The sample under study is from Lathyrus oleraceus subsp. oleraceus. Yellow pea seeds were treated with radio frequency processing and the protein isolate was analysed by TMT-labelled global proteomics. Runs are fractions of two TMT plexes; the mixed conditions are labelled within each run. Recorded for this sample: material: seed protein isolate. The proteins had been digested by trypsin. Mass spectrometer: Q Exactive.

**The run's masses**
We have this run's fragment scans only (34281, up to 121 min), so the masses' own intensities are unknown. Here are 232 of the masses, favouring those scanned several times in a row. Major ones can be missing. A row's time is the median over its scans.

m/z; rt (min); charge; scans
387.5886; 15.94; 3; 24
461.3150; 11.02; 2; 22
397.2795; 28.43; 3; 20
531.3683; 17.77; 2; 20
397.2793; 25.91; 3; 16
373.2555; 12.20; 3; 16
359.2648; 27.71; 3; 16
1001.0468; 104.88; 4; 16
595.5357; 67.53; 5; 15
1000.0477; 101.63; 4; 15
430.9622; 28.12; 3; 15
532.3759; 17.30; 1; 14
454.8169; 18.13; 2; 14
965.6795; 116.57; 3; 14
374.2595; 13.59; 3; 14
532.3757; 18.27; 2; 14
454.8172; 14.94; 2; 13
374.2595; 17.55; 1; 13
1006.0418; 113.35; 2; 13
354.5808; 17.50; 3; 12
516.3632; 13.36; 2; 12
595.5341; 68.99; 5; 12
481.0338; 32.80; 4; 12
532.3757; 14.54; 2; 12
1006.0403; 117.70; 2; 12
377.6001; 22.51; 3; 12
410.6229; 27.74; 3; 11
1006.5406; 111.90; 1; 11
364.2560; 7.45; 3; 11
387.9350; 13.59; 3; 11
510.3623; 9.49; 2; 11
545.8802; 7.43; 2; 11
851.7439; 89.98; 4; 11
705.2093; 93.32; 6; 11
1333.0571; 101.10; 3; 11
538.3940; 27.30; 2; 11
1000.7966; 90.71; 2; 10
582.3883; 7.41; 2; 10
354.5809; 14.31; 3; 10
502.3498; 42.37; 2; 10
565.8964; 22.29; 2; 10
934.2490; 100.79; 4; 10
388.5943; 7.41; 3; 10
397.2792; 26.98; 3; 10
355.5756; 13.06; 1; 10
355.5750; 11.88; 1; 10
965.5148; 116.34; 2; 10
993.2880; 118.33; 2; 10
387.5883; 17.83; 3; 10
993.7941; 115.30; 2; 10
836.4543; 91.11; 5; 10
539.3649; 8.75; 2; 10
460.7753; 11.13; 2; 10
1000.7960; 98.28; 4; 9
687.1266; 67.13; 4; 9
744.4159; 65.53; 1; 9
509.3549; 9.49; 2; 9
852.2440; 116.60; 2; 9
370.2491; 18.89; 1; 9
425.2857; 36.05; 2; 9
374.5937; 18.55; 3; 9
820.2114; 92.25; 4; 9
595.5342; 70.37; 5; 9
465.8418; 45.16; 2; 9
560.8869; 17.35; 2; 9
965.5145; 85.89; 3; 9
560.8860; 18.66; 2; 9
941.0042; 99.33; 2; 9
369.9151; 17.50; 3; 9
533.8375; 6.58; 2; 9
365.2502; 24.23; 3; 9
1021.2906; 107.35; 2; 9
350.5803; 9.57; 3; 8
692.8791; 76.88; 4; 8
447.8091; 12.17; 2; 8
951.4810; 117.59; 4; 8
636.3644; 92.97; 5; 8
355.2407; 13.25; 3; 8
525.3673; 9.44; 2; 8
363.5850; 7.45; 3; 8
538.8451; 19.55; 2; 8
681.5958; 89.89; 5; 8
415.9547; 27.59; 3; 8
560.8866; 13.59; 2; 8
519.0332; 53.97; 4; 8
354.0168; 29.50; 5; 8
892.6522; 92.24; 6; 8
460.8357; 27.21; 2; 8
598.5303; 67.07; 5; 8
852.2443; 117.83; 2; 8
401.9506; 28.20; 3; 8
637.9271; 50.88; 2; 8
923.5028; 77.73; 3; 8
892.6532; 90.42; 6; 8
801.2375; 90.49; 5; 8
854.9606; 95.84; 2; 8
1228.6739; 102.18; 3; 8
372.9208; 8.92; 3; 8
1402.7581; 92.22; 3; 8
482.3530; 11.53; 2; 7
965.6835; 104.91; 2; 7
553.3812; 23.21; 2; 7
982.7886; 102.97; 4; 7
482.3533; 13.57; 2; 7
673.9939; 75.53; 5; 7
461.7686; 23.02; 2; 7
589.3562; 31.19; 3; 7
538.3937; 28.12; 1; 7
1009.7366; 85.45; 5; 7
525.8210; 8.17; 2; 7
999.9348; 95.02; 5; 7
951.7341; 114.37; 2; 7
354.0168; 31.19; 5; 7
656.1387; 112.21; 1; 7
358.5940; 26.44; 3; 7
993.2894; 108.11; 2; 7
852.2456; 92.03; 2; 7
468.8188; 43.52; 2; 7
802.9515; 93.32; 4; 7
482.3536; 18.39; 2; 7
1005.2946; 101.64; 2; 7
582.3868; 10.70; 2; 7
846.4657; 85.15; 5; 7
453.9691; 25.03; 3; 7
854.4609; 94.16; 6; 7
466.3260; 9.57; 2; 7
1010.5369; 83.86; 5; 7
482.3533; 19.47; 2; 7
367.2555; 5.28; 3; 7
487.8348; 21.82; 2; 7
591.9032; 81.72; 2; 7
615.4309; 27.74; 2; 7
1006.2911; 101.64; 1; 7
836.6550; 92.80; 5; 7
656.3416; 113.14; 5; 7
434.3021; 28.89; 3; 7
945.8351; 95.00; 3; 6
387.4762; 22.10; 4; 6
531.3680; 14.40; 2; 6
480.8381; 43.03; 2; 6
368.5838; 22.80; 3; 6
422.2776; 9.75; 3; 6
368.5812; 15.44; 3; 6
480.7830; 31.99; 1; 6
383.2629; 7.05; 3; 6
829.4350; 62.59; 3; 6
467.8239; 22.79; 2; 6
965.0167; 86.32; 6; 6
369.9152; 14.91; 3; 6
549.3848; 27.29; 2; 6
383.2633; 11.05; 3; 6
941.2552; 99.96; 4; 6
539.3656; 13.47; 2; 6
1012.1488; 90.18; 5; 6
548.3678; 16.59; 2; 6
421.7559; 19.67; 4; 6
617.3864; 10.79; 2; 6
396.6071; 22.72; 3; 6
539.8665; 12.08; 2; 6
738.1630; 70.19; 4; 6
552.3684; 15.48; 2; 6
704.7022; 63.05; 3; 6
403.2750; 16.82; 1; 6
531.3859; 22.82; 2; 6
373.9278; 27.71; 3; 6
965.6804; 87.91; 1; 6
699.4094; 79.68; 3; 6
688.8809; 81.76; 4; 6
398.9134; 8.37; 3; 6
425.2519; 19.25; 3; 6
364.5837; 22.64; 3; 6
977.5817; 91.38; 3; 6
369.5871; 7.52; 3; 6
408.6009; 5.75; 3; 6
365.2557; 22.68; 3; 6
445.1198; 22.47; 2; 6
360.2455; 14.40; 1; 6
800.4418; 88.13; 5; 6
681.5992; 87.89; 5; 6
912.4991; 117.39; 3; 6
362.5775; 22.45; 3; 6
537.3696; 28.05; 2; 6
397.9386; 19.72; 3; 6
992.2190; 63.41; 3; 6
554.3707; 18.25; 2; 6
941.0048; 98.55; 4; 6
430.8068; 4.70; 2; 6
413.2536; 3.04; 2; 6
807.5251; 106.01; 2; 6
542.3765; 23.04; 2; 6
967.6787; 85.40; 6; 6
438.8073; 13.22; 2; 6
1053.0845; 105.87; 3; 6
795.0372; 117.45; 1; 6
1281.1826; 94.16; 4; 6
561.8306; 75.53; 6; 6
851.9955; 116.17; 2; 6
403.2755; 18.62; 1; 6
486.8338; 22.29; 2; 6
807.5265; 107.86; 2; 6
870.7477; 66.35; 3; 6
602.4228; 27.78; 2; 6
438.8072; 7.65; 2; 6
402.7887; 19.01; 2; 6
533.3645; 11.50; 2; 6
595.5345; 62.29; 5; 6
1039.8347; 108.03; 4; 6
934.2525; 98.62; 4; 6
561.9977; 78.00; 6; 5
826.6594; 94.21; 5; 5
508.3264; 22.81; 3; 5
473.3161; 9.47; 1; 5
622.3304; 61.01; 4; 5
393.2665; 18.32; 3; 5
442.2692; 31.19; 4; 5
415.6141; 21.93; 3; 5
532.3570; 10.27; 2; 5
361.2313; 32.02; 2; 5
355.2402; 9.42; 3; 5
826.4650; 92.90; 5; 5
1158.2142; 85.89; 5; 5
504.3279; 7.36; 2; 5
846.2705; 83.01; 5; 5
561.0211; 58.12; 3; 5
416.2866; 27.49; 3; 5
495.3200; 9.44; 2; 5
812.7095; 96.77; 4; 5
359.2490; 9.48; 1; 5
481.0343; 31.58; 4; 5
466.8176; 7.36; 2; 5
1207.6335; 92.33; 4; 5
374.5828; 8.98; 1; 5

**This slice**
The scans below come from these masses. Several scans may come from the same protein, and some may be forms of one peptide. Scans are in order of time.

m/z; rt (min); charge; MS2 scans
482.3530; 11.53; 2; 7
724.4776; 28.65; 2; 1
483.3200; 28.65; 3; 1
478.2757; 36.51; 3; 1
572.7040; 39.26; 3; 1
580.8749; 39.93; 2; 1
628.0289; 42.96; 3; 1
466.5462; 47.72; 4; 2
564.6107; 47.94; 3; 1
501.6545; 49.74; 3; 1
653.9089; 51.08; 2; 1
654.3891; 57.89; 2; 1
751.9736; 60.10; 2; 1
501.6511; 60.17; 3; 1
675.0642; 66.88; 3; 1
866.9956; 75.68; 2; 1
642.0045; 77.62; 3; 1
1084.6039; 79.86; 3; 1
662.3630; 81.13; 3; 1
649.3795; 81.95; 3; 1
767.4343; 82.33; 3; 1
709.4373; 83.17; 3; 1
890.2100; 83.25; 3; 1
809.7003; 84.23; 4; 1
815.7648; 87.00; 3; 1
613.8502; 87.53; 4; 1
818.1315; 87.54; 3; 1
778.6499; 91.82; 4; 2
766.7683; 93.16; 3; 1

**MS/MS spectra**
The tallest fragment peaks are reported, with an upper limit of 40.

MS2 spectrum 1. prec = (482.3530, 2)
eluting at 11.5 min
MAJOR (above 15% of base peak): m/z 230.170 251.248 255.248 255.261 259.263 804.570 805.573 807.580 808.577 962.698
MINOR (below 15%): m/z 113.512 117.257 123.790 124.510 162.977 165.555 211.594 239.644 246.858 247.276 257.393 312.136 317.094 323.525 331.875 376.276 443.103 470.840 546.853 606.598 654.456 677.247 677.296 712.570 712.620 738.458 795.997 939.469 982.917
Likeliest peptide: no peptide assigned

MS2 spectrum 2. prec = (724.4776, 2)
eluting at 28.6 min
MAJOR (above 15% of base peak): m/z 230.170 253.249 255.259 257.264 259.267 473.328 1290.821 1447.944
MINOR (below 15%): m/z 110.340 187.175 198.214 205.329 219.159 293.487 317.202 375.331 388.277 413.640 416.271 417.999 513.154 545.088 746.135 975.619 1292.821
Likeliest peptide: [TMT6plex]-SVTTK[TMT6plex]PK[TMT6plex] [0.85] or another sequence or form [0.15]
Protein: H15 domain-containing protein (KIW84_061575, A0A9D5A4N0)
Peak assignments: [(1447.944, "parent"), (230.170, "tag ion"), (473.328, "y2"), (317.202, "b1"), (975.619, "b5"), (416.271, "b2"), (388.277, "a2")]

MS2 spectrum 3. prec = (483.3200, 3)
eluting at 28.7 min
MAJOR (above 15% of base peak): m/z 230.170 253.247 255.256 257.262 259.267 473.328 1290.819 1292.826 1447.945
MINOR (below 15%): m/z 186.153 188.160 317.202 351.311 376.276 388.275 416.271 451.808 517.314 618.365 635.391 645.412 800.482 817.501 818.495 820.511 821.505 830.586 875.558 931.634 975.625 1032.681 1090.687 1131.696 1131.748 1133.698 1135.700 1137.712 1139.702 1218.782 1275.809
The same neutral mass as scan 2, in a different charge state and at about the same time. Shared peaks include scan 2's b1, b2, b5 and y2.
Likeliest peptide: [TMT6plex]-SVTTK[TMT6plex]PK[TMT6plex] [0.90]
Protein: H15 domain-containing protein (KIW84_061575, A0A9D5A4N0)
Peak assignments: [(1447.945, "parent"), (230.170, "tag ion"), (473.328, "y2"), (317.202, "b1"), (975.625, "b5"), (1032.681, "y5"), (376.276, "y1"), (416.271, "b2"), (517.314, "b3"), (931.634, "y4"), (1131.748, "y6"), (388.275, "a2"), (618.365, "b4"), (830.586, "y3")]

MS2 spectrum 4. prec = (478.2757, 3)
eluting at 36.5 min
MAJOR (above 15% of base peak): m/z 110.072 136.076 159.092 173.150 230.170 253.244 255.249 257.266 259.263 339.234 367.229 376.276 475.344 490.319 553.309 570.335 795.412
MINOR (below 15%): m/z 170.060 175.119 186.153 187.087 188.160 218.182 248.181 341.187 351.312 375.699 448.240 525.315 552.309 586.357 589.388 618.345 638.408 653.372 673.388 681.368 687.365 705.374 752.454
Likeliest peptide: [TMT6plex]-HWQNYVK[TMT6plex] [0.99]
Protein: 60S ribosomal protein L13 (KIW84_060211, A0A9D4VZG3)
Peak assignments: [(230.170, "tag ion"), (367.229, "b1"), (376.276, "y1"), (159.092, "imm. W"), (475.344, "y2"), (110.072, "imm. H"), (553.309, "b2"), (339.234, "a1"), (136.076, "imm. Y"), (795.412, "b4"), (341.187, "b3(2+)"), (653.372, "a3"), (638.408, "y3"), (681.368, "b3"), (752.454, "y4"), (525.315, "a2")]

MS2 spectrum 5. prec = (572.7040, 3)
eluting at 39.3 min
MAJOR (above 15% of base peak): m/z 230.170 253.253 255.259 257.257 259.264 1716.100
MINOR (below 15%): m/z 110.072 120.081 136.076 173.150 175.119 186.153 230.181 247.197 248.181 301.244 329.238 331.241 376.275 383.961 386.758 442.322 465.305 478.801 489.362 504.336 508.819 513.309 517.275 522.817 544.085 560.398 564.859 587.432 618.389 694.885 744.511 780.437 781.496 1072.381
Likeliest peptide: [TMT6plex]-K[TMT6plex]GQPSSLALK[TMT6plex] [0.90]
Protein: Protein FATTY ACID EXPORT 3, chloroplastic (KIW84_033921, A0A9D4XY60)
Peak assignments: [(230.170, "tag ion"), (1716.100, "parent"), (744.511, "a3"), (376.275, "y1"), (560.398, "y3"), (489.362, "y2"), (478.801, "b5(2+)"), (386.758, "b3(2+)"), (587.432, "b1"), (513.309, "b6-H2O(2+)")]

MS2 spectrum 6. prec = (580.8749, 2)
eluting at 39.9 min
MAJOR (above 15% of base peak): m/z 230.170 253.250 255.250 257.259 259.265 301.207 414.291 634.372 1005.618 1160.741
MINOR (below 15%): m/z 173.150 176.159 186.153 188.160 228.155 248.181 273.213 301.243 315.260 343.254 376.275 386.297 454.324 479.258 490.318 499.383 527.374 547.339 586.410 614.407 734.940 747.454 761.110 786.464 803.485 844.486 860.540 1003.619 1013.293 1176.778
Likeliest peptide: [TMT6plex]-ALLSGNK[TMT6plex] [0.99]
Protein: Leucine-rich repeat-containing N-terminal plant-type domain-containing protein (KIW84_057927, A0A9D4X4H5)
Peak assignments: [(230.170, "tag ion"), (1160.741, "parent"), (301.207, "b1"), (414.291, "b2"), (634.372, "y4"), (273.213, "a1"), (547.339, "y3"), (376.275, "y1"), (527.374, "b3"), (747.454, "y5"), (860.540, "y6"), (386.297, "a2"), (614.407, "b4"), (499.383, "a3"), (586.410, "a4"), (490.318, "y2")]

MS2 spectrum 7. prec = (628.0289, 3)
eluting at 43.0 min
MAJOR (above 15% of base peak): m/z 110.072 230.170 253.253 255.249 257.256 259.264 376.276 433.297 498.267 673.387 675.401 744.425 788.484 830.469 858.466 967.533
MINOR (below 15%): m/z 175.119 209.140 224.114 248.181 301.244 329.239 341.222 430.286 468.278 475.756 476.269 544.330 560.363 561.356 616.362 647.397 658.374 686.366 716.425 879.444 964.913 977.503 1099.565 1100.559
Likeliest peptide: [TMT6plex]-VTWGANHVINQGK[TMT6plex] [0.99]
Protein: Xyloglucan endotransglucosylase/hydrolase (KIW84_046060, A0A9D5ASM8)
Peak assignments: [(858.466, "b6"), (110.072, "imm. H"), (230.170, "tag ion"), (744.425, "b5"), (788.484, "y5"), (673.387, "b4"), (433.297, "y2"), (675.401, "y4"), (498.267, "b7(2+)"), (830.469, "a6"), (376.276, "y1"), (561.356, "y3"), (329.239, "b1"), (430.286, "b2"), (616.362, "b3"), (544.330, "y3-NH3"), (716.425, "a5"), (301.244, "a1"), (658.374, "y4-NH3")]

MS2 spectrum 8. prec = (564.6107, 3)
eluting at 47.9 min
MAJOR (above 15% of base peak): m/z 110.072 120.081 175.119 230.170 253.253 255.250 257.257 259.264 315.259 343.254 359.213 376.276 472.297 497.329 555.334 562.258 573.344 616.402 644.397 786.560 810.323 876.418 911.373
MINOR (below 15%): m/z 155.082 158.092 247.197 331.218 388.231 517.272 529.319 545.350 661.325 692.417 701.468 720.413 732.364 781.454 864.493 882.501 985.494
Likeliest peptide: [+229.1629]-LPGFHTC[+45.9877]VGSGGER [0.90]
Protein: Monodehydroascorbate reductase (Q40977)
Peak assignments: [(110.072, "imm. H"), (230.170, "tag ion"), (343.254, "b1"), (644.397, "b4"), (120.081, "imm. F"), (616.402, "a4"), (497.329, "b3"), (175.119, "y1"), (315.259, "a1"), (562.258, "y6"), (810.323, "y8"), (911.373, "y9"), (781.454, "b5"), (661.325, "y7"), (155.082, "int(PG)"), (882.501, "b6"), (864.493, "b6-H2O"), (158.092, "y1-NH3")]
Probably mixed in: [TMT6plex]-ELTFPGSSQEVNR (3+), giving y3 388.231, b2 472.297, y4 517.272, b3 573.344, b4 720.413, y6 732.364, y8 876.418

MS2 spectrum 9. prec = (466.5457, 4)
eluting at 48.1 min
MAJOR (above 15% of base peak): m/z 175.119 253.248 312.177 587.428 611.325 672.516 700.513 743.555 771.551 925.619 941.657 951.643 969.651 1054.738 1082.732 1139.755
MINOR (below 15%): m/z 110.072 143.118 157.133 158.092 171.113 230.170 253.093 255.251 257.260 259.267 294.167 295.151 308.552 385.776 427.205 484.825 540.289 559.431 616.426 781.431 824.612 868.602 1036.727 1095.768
Likeliest peptide: [TMT6plex]-K[TMT6plex]LAPTIGIAIDHR [0.99]
Protein: 60S ribosomal protein L13 (KIW84_060211, A0A9D4VZG3)
Peak assignments: [(771.551, "b3"), (969.651, "b5"), (312.177, "y2"), (1139.755, "b7"), (941.657, "a5"), (951.643, "b5-H2O"), (700.513, "b2"), (743.555, "a3"), (175.119, "y1"), (611.325, "y5"), (587.428, "b1"), (1054.738, "a6"), (672.516, "a2"), (1082.732, "b6"), (868.602, "b4"), (110.072, "imm. H"), (230.170, "tag ion"), (559.431, "a1"), (427.205, "y3"), (143.118, "int(IG-CO)"), (781.431, "y7"), (540.289, "y4"), (294.167, "y2-H2O"), (171.113, "int(IG)"), (295.151, "y2-NH3"), (253.093, "int(DH)"), (158.092, "y1-NH3")]

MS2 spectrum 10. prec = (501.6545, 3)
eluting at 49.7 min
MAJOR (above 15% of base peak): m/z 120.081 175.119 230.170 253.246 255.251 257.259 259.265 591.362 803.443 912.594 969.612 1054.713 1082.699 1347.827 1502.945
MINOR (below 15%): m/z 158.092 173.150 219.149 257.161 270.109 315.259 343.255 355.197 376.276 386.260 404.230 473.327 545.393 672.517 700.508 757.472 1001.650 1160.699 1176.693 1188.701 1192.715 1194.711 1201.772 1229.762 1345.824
Likeliest peptide: [TMT6plex]-IK[TMT6plex]PDGIFVR [0.99]
Protein: G3BP-like protein (KIW84_031958, A0A9D5AY48)
Peak assignments: [(230.170, "tag ion"), (591.362, "y5"), (912.594, "b4"), (969.612, "b5"), (175.119, "y1"), (1502.945, "parent"), (120.081, "imm. F"), (1082.699, "b6"), (803.443, "y7"), (315.259, "a1"), (343.255, "b1"), (700.508, "b2"), (1160.699, "y8"), (1201.772, "a7"), (1229.762, "b7"), (672.517, "a2"), (404.230, "y3-NH3"), (158.092, "y1-NH3"), (257.161, "y2-NH3"), (270.109, "int(PDG)")]

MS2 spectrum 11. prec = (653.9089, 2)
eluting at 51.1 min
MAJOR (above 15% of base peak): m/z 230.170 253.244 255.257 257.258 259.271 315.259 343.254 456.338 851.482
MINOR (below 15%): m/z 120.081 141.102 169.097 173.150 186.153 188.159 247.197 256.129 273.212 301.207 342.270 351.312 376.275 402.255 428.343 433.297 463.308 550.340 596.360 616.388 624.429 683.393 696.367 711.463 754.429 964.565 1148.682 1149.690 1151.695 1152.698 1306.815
Likeliest peptide: [TMT6plex]-ILPASYGK[TMT6plex] [0.99]
Protein: SOUL heme-binding family protein (KIW84_076631, A0A9D4VYD1)
Peak assignments: [(230.170, "tag ion"), (343.254, "b1"), (851.482, "y6"), (315.259, "a1"), (456.338, "b2"), (376.275, "y1"), (1306.815, "parent"), (683.393, "y4"), (964.565, "y7"), (433.297, "y2"), (596.360, "y3"), (754.429, "y5"), (428.343, "a2"), (256.129, "int(PAS)"), (624.429, "b4"), (711.463, "b5")]

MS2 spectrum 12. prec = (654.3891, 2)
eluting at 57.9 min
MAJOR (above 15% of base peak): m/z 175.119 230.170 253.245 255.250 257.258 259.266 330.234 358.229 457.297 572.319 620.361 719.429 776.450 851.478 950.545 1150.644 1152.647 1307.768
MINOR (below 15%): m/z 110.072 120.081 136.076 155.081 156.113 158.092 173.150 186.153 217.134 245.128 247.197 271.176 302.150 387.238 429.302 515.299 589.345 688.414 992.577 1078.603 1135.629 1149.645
Likeliest peptide: [TMT6plex]-QVYVGPFLR [0.99]
Protein: Polyadenylate-binding protein (KIW84_073253, A0A9D4VN47)
Peak assignments: [(776.450, "b5"), (230.170, "tag ion"), (1307.768, "parent"), (358.229, "b1"), (620.361, "b3"), (175.119, "y1"), (457.297, "b2"), (330.234, "a1"), (719.429, "b4"), (572.319, "y5-NH3"), (851.478, "y7"), (950.545, "y8"), (302.150, "int(GPF)"), (589.345, "y5"), (515.299, "y4-NH3"), (429.302, "a2"), (136.076, "imm. Y"), (271.176, "y2-NH3"), (158.092, "y1-NH3"), (120.081, "imm. F"), (688.414, "y6")]

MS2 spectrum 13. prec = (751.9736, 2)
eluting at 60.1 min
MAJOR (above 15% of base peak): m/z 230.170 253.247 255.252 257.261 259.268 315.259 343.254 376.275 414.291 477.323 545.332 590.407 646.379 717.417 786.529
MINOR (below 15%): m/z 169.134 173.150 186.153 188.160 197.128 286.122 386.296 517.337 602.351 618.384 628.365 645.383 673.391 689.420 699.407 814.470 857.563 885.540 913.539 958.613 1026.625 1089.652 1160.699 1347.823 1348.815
Likeliest peptide: [TMT6plex]-IAMTAPVITK[TMT6plex] [0.99]
Protein: SOUL heme-binding family protein (KIW84_076631, A0A9D4VYD1)
Peak assignments: [(230.170, "tag ion"), (786.529, "y5"), (414.291, "b2"), (343.254, "b1"), (646.379, "b4"), (477.323, "y2"), (545.332, "b3"), (717.417, "b5"), (315.259, "a1"), (376.275, "y1"), (590.407, "y3"), (913.539, "b7"), (857.563, "y6"), (958.613, "y7"), (699.407, "b5-H2O"), (628.365, "b4-H2O"), (197.128, "int(PV)"), (689.420, "a5"), (618.384, "a4"), (517.337, "a3"), (386.296, "a2"), (1160.699, "y9"), (169.134, "int(PV-CO)"), (885.540, "a7"), (1026.625, "b8"), (1089.652, "y8"), (814.470, "b6")]

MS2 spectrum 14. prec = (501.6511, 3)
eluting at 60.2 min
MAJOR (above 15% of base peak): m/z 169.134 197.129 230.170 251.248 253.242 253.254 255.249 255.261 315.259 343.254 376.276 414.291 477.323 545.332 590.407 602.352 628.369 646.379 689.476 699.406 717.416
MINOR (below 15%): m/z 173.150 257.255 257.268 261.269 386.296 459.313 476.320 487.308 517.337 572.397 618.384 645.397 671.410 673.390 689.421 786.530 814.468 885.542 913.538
Same neutral mass as scan 13, in a different charge state and at about the same time. Recurring here: that scan's b4, b5, b6, b7, y1, y2, y3 and y5.
Likeliest peptide: [TMT6plex]-IAMTAPVITK[TMT6plex] [0.99]
Protein: SOUL heme-binding family protein (KIW84_076631, A0A9D4VYD1)
Peak assignments: [(477.323, "y2"), (717.416, "b5"), (590.407, "y3"), (646.379, "b4"), (628.369, "b4-H2O"), (414.291, "b2"), (545.332, "b3"), (230.170, "tag ion"), (376.276, "y1"), (169.134, "int(PV-CO)"), (343.254, "b1"), (699.406, "b5-H2O"), (197.129, "int(PV)"), (689.476, "y4"), (315.259, "a1"), (689.421, "a5"), (618.384, "a4"), (786.530, "y5"), (517.337, "a3"), (913.538, "b7"), (814.468, "b6"), (386.296, "a2"), (572.397, "y3-H2O"), (885.542, "a7"), (459.313, "y2-H2O")]

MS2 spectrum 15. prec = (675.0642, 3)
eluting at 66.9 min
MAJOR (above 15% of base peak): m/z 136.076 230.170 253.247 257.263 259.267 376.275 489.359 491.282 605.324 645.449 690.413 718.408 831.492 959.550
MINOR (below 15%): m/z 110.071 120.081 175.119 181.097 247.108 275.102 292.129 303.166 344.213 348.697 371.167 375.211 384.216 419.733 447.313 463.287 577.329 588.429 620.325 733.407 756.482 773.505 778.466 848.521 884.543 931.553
Likeliest peptide: [TMT6plex]-NFNIIQYQQGVLK[TMT6plex] [0.99]
Protein: Transferring glycosyl group transferase (KIW84_071043, A0A9D4VHS4)
Peak assignments: [(605.324, "b3"), (718.408, "b4"), (376.275, "y1"), (489.359, "y2"), (230.170, "tag ion"), (136.076, "imm. Y"), (831.492, "b5"), (645.449, "y4"), (690.413, "a4"), (959.550, "b6"), (491.282, "b2"), (344.213, "b1"), (120.081, "imm. F"), (773.505, "y5"), (577.329, "a3"), (756.482, "y5-NH3"), (588.429, "y3"), (292.129, "int(QY)"), (463.287, "a2"), (884.543, "y6-NH3"), (931.553, "a6")]

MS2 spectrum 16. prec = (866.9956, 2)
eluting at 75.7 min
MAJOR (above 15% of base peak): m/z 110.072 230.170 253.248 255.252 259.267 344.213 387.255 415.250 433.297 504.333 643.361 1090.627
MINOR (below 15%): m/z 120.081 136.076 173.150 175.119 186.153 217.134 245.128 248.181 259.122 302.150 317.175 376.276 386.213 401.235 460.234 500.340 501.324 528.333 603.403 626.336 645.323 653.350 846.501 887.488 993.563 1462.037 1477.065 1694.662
Likeliest peptide: [TMT6plex]-NALDPFGWVAGK[TMT6plex] [0.75] or another sequence or form [0.25]
Peak assignments: [(643.361, "b4"), (230.170, "tag ion"), (415.250, "b2"), (344.213, "b1"), (1090.627, "y8"), (504.333, "y3"), (433.297, "y2"), (387.255, "a2"), (376.276, "y1"), (120.081, "imm. F"), (528.333, "b3"), (846.501, "y6"), (603.403, "y4"), (302.150, "int(PFG)"), (626.336, "b4-NH3"), (500.340, "a3"), (887.488, "b6"), (993.563, "y7")]

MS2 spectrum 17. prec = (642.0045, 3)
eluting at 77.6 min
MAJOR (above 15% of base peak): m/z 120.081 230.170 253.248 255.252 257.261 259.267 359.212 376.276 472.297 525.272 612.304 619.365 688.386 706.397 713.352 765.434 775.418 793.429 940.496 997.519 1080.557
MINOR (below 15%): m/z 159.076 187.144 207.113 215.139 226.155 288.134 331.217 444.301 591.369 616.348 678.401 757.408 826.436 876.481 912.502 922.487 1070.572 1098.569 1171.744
Likeliest peptide: [+229.1629]-ELFSSFGTITSC[+45.9877]K[+229.1629] [0.90]
Protein: Polyadenylate-binding protein (KIW84_073253, A0A9D4VN47)
Peak assignments: [(120.081, "imm. F"), (713.352, "y4"), (793.429, "b5"), (230.170, "tag ion"), (472.297, "b2"), (612.304, "y3"), (775.418, "b5-H2O"), (619.365, "b3"), (525.272, "y2"), (359.212, "b1"), (706.397, "b4"), (376.276, "y1"), (1080.557, "b8-H2O"), (997.519, "b7"), (688.386, "b4-H2O"), (765.434, "a5"), (940.496, "b6"), (912.502, "a6"), (922.487, "b6-H2O"), (1070.572, "a8"), (591.369, "a3"), (187.144, "int(TI-CO)"), (331.217, "a1"), (1098.569, "b8"), (444.301, "a2"), (826.436, "y5"), (678.401, "a4"), (215.139, "int(TI)"), (159.076, "int(GT)")]

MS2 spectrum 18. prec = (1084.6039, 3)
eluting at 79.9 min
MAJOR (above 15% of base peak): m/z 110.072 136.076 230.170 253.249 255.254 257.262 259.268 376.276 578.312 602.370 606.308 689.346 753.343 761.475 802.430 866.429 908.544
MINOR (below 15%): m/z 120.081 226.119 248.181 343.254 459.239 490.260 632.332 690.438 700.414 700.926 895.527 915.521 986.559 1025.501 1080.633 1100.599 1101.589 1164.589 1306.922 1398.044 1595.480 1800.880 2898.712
Likeliest peptide: [TMT6plex]-DGGFM[Oxidation]ILANYIGALGNPQNTK[TMT6plex]PEK[TMT6plex] [0.90]
Protein: SOUL heme-binding family protein (KIW84_076631, A0A9D4VYD1)
Peak assignments: [(230.170, "tag ion"), (602.370, "y3"), (866.429, "b6"), (802.430, "b6-CH4SO"), (376.276, "y1"), (753.343, "b5"), (578.312, "a4"), (606.308, "b4"), (689.346, "b5-CH4SO"), (136.076, "imm. Y"), (1164.589, "b9"), (700.414, "y8(2+)"), (1100.599, "b9-CH4SO"), (459.239, "b3"), (120.081, "imm. F")]

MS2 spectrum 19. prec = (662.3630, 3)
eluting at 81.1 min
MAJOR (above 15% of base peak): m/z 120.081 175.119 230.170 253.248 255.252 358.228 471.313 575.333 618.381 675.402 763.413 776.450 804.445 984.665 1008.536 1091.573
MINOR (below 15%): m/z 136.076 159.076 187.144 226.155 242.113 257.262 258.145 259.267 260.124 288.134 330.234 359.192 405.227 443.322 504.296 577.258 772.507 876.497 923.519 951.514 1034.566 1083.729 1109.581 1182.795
Likeliest peptide: [TMT6plex]-QIFGEFGTITSAVVMR [0.99]
Protein: Polyadenylate-binding protein (KIW84_073253, A0A9D4VN47)
Peak assignments: [(804.445, "b5"), (120.081, "imm. F"), (763.413, "y7"), (358.228, "b1"), (471.313, "b2"), (675.402, "b4"), (618.381, "b3"), (776.450, "a5"), (175.119, "y1"), (230.170, "tag ion"), (1008.536, "b7"), (575.333, "y5"), (1091.573, "b8-H2O"), (951.514, "b6"), (504.296, "y4"), (876.497, "y8"), (330.234, "a1"), (242.113, "int(TSA-H2O)"), (258.145, "int(SAV)"), (1034.566, "y10"), (443.322, "a2"), (260.124, "int(TSA)"), (359.192, "int(TSAV)"), (923.519, "a6"), (159.076, "int(GT)"), (405.227, "y3"), (1109.581, "b8")]

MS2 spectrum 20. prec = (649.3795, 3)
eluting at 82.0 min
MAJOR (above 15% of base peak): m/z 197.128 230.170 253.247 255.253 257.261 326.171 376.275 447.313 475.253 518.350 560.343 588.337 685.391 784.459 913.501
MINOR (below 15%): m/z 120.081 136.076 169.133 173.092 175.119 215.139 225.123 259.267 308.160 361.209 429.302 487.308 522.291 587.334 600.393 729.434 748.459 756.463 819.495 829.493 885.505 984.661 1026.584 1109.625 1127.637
Likeliest peptide: [TMT6plex]-MNIPVELTAVMAAK[TMT6plex] [0.99]
Protein: Leucine aminopeptidase (KIW84_066456, A0A9D4WFU1)
Peak assignments: [(588.337, "b3"), (913.501, "b6"), (784.459, "b5"), (518.350, "y3"), (475.253, "b2"), (447.313, "y2"), (376.275, "y1"), (685.391, "b4"), (326.171, "int(PVE)"), (230.170, "tag ion"), (560.343, "a3"), (197.128, "int(PV)"), (308.160, "int(PVE-H2O)"), (1109.625, "b8-H2O"), (748.459, "y5"), (756.463, "a5"), (1127.637, "b8"), (169.133, "int(PV-CO)"), (361.209, "b1"), (885.505, "a6"), (215.139, "int(LT)"), (819.495, "y6"), (173.092, "int(TA)"), (1026.584, "b7"), (429.302, "y2-H2O")]

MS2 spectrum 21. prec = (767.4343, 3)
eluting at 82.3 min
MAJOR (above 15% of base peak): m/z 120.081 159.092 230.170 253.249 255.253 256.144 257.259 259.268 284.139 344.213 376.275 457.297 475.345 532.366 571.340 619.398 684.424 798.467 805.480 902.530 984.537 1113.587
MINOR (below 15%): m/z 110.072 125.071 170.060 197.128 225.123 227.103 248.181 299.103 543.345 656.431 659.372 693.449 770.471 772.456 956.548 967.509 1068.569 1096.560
Likeliest peptide: [TMT6plex]-NLNLNWELTAPWSGVK[TMT6plex] [0.99]
Protein: soluble epoxide hydrolase (KIW84_030578, A0A9D4XT00)
Peak assignments: [(798.467, "b5"), (159.092, "imm. W"), (376.275, "y1"), (902.530, "y6"), (619.398, "y4"), (571.340, "b3"), (230.170, "tag ion"), (684.424, "b4"), (984.537, "b6"), (532.366, "y3"), (457.297, "b2"), (256.144, "int(PW-CO)"), (805.480, "y5"), (1113.587, "b7"), (475.345, "y2"), (344.213, "b1"), (284.139, "int(PW)"), (956.548, "y7-NH3"), (656.431, "a4"), (1096.560, "b7-NH3"), (770.471, "a5"), (543.345, "a3")]

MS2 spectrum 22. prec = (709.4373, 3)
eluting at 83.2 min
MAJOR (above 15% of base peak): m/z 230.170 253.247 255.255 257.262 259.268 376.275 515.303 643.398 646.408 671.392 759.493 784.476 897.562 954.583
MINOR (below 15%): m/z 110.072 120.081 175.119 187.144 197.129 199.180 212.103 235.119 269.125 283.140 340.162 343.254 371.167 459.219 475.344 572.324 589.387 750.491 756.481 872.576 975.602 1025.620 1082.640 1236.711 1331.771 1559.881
Likeliest peptide: [TMT6plex]-IGDGVLIGAGATILGNVK[TMT6plex] [0.99]
Protein: serine O-acetyltransferase (KIW84_045404, A0A9D5AX68)
Peak assignments: [(784.476, "b6"), (671.392, "b5"), (646.408, "y4"), (954.583, "b8"), (897.562, "b7"), (376.275, "y1"), (230.170, "tag ion"), (759.493, "y5"), (515.303, "b3"), (643.398, "a5"), (572.324, "b4"), (1236.711, "b12-H2O"), (475.344, "y2"), (589.387, "y3"), (756.481, "a6"), (1025.620, "b9"), (343.254, "b1"), (1082.640, "b10"), (872.576, "y6")]

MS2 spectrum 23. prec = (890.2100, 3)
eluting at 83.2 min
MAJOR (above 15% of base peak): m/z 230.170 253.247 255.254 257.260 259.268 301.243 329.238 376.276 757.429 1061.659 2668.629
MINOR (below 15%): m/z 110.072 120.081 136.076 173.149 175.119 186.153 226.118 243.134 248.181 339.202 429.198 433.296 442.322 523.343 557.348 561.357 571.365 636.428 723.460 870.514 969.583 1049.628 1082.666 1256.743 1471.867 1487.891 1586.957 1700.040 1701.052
Likeliest peptide: [TMT6plex]-VLEADIVIVGVGGRPQISLFK[TMT6plex] [0.99]
Protein: Monodehydroascorbate reductase (Q40977)
Peak assignments: [(230.170, "tag ion"), (757.429, "b5"), (329.238, "b1"), (2668.629, "parent"), (376.276, "y1"), (301.243, "a1"), (1061.659, "y7"), (969.583, "b7"), (870.514, "b6"), (571.365, "b3"), (120.081, "imm. F"), (1701.052, "y14 isotope"), (442.322, "b2"), (1487.891, "y12"), (523.343, "y2"), (723.460, "y4"), (429.198, "int(LEAD)"), (1082.666, "b8"), (1700.040, "y14"), (1586.957, "y13"), (636.428, "y3"), (339.202, "int(PQI)"), (1049.628, "y18(2+)")]

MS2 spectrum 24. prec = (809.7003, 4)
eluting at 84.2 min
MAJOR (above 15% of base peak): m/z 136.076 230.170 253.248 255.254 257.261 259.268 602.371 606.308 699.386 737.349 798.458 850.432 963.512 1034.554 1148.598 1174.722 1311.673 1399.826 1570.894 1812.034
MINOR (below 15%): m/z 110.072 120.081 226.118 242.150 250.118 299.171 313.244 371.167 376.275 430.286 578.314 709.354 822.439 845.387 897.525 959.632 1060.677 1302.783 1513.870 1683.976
Compared with scan 18, this peptide measures about 16.02 Da lighter. Recurring here: scan 18's b4, y1 and y3.
Likeliest peptide: [TMT6plex]-DGGFMILANYIGALGNPQNTK[TMT6plex]PEK[TMT6plex] [0.99]
Protein: SOUL heme-binding family protein (KIW84_076631, A0A9D4VYD1)
Peak assignments: [(850.432, "b6"), (737.349, "b5"), (1399.826, "y8"), (963.512, "b7"), (606.308, "b4"), (602.371, "y3"), (230.170, "tag ion"), (1034.554, "b8"), (136.076, "imm. Y"), (1570.894, "y10"), (1148.598, "b9"), (1812.034, "y13"), (1174.722, "y6"), (376.275, "y1"), (709.354, "a5"), (1513.870, "y9"), (897.525, "y13-H2O(2+)"), (1683.976, "y11"), (578.314, "a4"), (822.439, "a6"), (1060.677, "y5"), (959.632, "y4"), (120.081, "imm. F"), (226.118, "int(PQ)"), (1302.783, "y7"), (299.171, "int(LAN)"), (242.150, "int(IGA)")]

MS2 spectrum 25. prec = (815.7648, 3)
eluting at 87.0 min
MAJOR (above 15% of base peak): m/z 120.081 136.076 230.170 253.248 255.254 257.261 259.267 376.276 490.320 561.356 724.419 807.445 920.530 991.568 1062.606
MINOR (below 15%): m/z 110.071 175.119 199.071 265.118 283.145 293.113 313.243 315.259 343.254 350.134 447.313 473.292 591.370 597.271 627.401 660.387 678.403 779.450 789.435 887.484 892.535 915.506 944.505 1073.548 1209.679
Likeliest peptide: [TMT6plex]-LFTSEIAAFYEGYYANK[TMT6plex] [0.99]
Protein: Monodehydroascorbate reductase (Q40977)
Peak assignments: [(807.445, "b5"), (991.568, "b7"), (136.076, "imm. Y"), (920.530, "b6"), (230.170, "tag ion"), (1062.606, "b8"), (120.081, "imm. F"), (490.320, "b2"), (561.356, "y3"), (376.276, "y1"), (724.419, "y4"), (789.435, "b5-H2O"), (944.505, "y6"), (343.254, "b1"), (779.450, "a5"), (591.370, "b3"), (293.113, "int(YE)"), (678.403, "b4"), (887.484, "y5"), (660.387, "b4-H2O"), (350.134, "int(YEG)"), (473.292, "y2-NH3"), (265.118, "int(YE-CO)"), (1209.679, "b9"), (892.535, "a6"), (315.259, "a1"), (1073.548, "y7")]

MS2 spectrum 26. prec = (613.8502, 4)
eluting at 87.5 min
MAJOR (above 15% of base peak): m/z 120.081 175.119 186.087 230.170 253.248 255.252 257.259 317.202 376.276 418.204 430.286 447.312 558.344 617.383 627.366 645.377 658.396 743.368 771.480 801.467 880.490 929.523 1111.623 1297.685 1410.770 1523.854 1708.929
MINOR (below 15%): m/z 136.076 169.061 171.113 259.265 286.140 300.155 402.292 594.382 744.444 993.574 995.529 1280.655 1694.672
Likeliest peptide: [TMT6plex]-SLQSVGQIIGEVLRPLDNER [0.99]
Protein: 26S proteasome regulatory subunit S10B B (KIW84_050505, A0A9D4WJW7)
Peak assignments: [(1410.770, "y12"), (645.377, "b4"), (627.366, "b4-H2O"), (1297.685, "y11"), (558.344, "b3"), (430.286, "b2"), (743.368, "y6"), (418.204, "y3"), (175.119, "y1"), (186.087, "int(GQ)"), (929.523, "b7"), (317.202, "b1"), (230.170, "tag ion"), (1111.623, "y9"), (1523.854, "y13"), (617.383, "a4"), (1708.929, "y15"), (801.467, "b6"), (744.444, "b5"), (300.155, "int(IGE)"), (402.292, "a2"), (995.529, "y8-NH3"), (286.140, "int(GEV)"), (1280.655, "y11-NH3"), (171.113, "int(IG)")]

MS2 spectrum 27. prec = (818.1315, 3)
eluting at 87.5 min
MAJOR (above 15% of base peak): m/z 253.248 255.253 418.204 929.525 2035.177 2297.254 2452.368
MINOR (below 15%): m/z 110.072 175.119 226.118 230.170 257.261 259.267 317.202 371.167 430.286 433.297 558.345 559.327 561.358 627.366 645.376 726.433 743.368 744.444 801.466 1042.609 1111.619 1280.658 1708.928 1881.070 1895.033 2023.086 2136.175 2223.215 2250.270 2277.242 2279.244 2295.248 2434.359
The same neutral mass as scan 26, in a different charge state and at about the same time. The peaks in common include that scan's b5, b6, b7, y1, y3, y6, y9 and y15.
Likeliest peptide: [TMT6plex]-SLQSVGQIIGEVLRPLDNER [0.99]
Protein: 26S proteasome regulatory subunit S10B B (KIW84_050505, A0A9D4WJW7)
Peak assignments: [(2452.368, "parent"), (418.204, "y3"), (929.525, "b7"), (2035.177, "b17"), (743.368, "y6"), (175.119, "y1"), (230.170, "tag ion"), (645.376, "b4"), (801.466, "b6"), (317.202, "b1"), (1280.658, "y11-NH3"), (744.444, "b5"), (1042.609, "b8"), (558.345, "b3"), (1895.033, "y17"), (430.286, "b2"), (627.366, "b4-H2O"), (2023.086, "y18"), (1111.619, "y9"), (726.433, "b5-H2O"), (2136.175, "y19"), (1708.928, "y15")]

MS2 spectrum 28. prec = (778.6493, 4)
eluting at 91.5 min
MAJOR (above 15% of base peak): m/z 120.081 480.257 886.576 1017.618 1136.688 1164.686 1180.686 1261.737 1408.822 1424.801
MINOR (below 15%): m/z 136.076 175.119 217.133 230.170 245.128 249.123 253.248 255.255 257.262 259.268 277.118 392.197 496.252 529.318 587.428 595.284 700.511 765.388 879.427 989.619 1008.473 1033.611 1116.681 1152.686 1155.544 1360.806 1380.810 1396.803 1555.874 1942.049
Likeliest peptide: unidentified

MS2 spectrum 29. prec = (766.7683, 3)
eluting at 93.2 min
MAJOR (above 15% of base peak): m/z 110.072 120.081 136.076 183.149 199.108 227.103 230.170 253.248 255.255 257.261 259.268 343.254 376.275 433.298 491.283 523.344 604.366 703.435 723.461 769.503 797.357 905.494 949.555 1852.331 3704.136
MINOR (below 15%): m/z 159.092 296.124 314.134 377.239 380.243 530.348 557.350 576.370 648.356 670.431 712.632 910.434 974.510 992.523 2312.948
Likeliest peptide: [TMT6plex]-FNIVSDSFPLPESIFK[TMT6plex] [0.99]
Protein: DCD domain-containing protein (KIW84_056204, A0A9D5AL02)
Peak assignments: [(230.170, "tag ion"), (376.275, "y1"), (120.081, "imm. F"), (604.366, "b3"), (523.344, "y2"), (723.461, "y4"), (905.494, "b6"), (703.435, "b4"), (491.283, "b2"), (949.555, "y6"), (296.124, "int(PES-H2O)"), (576.370, "a3"), (974.510, "b7-H2O"), (992.523, "b7"), (314.134, "int(PES)"), (377.239, "b1")]

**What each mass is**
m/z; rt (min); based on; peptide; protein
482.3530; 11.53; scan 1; not assigned; -
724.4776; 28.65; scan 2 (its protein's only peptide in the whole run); [TMT6plex]-SVTTK[TMT6plex]PK[TMT6plex]; H15 domain-containing protein (A0A9D5A4N0) (rests on one peptide)
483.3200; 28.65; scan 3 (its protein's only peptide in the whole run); [TMT6plex]-SVTTK[TMT6plex]PK[TMT6plex]; H15 domain-containing protein (A0A9D5A4N0) (rests on one peptide)
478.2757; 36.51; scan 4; [TMT6plex]-HWQNYVK[TMT6plex]; 60S ribosomal protein L13 (A0A9D4VZG3)
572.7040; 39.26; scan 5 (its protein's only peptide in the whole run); [TMT6plex]-K[TMT6plex]GQPSSLALK[TMT6plex]; Protein FATTY ACID EXPORT 3, chloroplastic (A0A9D4XY60) (rests on one peptide)
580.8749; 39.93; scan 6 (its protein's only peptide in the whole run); [TMT6plex]-ALLSGNK[TMT6plex]; Leucine-rich repeat-containing N-terminal plant-type domain-containing protein (A0A9D4X4H5) (rests on one peptide)
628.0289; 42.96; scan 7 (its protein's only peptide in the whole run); [TMT6plex]-VTWGANHVINQGK[TMT6plex]; Xyloglucan endotransglucosylase/hydrolase (A0A9D5ASM8) (rests on one peptide)
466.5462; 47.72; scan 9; [TMT6plex]-K[TMT6plex]LAPTIGIAIDHR; 60S ribosomal protein L13 (A0A9D4VZG3)
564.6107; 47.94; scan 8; [+229.1629]-LPGFHTC[+45.9877]VGSGGER; Monodehydroascorbate reductase (Q40977)
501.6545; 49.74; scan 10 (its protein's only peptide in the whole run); [TMT6plex]-IK[TMT6plex]PDGIFVR; G3BP-like protein (A0A9D5AY48) (rests on one peptide)
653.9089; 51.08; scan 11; [TMT6plex]-ILPASYGK[TMT6plex]; SOUL heme-binding family protein (A0A9D4VYD1)
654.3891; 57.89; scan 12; [TMT6plex]-QVYVGPFLR; Polyadenylate-binding protein (A0A9D4VN47)
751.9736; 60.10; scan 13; [TMT6plex]-IAMTAPVITK[TMT6plex]; SOUL heme-binding family protein (A0A9D4VYD1)
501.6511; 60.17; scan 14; [TMT6plex]-IAMTAPVITK[TMT6plex]; SOUL heme-binding family protein (A0A9D4VYD1)
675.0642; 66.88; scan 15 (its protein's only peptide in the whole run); [TMT6plex]-NFNIIQYQQGVLK[TMT6plex]; Transferring glycosyl group transferase (A0A9D4VHS4) (rests on one peptide)
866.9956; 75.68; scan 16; [TMT6plex]-NALDPFGWVAGK[TMT6plex] (uncertain); -
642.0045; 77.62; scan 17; [+229.1629]-ELFSSFGTITSC[+45.9877]K[+229.1629]; Polyadenylate-binding protein (A0A9D4VN47)
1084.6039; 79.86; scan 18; [TMT6plex]-DGGFM[Oxidation]ILANYIGALGNPQNTK[TMT6plex]PEK[TMT6plex]; SOUL heme-binding family protein (A0A9D4VYD1)
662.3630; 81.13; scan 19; [TMT6plex]-QIFGEFGTITSAVVMR; Polyadenylate-binding protein (A0A9D4VN47)
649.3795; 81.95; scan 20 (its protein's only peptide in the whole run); [TMT6plex]-MNIPVELTAVMAAK[TMT6plex]; Leucine aminopeptidase (A0A9D4WFU1) (rests on one peptide)
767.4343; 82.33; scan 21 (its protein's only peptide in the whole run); [TMT6plex]-NLNLNWELTAPWSGVK[TMT6plex]; soluble epoxide hydrolase (A0A9D4XT00) (rests on one peptide)
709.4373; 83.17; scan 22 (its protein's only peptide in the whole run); [TMT6plex]-IGDGVLIGAGATILGNVK[TMT6plex]; serine O-acetyltransferase (A0A9D5AX68) (rests on one peptide)
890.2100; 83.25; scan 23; [TMT6plex]-VLEADIVIVGVGGRPQISLFK[TMT6plex]; Monodehydroascorbate reductase (Q40977)
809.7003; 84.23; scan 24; [TMT6plex]-DGGFMILANYIGALGNPQNTK[TMT6plex]PEK[TMT6plex]; SOUL heme-binding family protein (A0A9D4VYD1)
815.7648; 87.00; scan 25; [TMT6plex]-LFTSEIAAFYEGYYANK[TMT6plex]; Monodehydroascorbate reductase (Q40977)
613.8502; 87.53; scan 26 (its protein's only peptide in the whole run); [TMT6plex]-SLQSVGQIIGEVLRPLDNER; 26S proteasome regulatory subunit S10B B (A0A9D4WJW7) (rests on one peptide)
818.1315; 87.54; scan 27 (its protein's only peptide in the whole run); [TMT6plex]-SLQSVGQIIGEVLRPLDNER; 26S proteasome regulatory subunit S10B B (A0A9D4WJW7) (rests on one peptide)
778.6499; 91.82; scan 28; not assigned; -
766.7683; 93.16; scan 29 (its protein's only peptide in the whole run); [TMT6plex]-FNIVSDSFPLPESIFK[TMT6plex]; DCD domain-containing protein (A0A9D5AL02) (rests on one peptide)

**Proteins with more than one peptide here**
- Scans 4 and 9: 2 peptides of 60S ribosomal protein L13 (KIW84_060211, A0A9D4VZG3). These scans cover residues 16-22 and 88-100 of its 208 residues.
- Scans 8, 23 and 25: 3 peptides of Monodehydroascorbate reductase (Q40977). These scans cover residues 62-75, 201-217 and 248-268 of its 433 residues.
- Scans 11, 13, 14, 18 and 24: 3 peptides of SOUL heme-binding family protein (KIW84_076631, A0A9D4VYD1). These scans cover residues 79-112 and 138-145 of its 227 residues.
- Scans 12, 17 and 19: 3 peptides of Polyadenylate-binding protein (KIW84_073253, A0A9D4VN47). These scans cover residues 195-203, 235-250 and 338-350 of its 658 residues.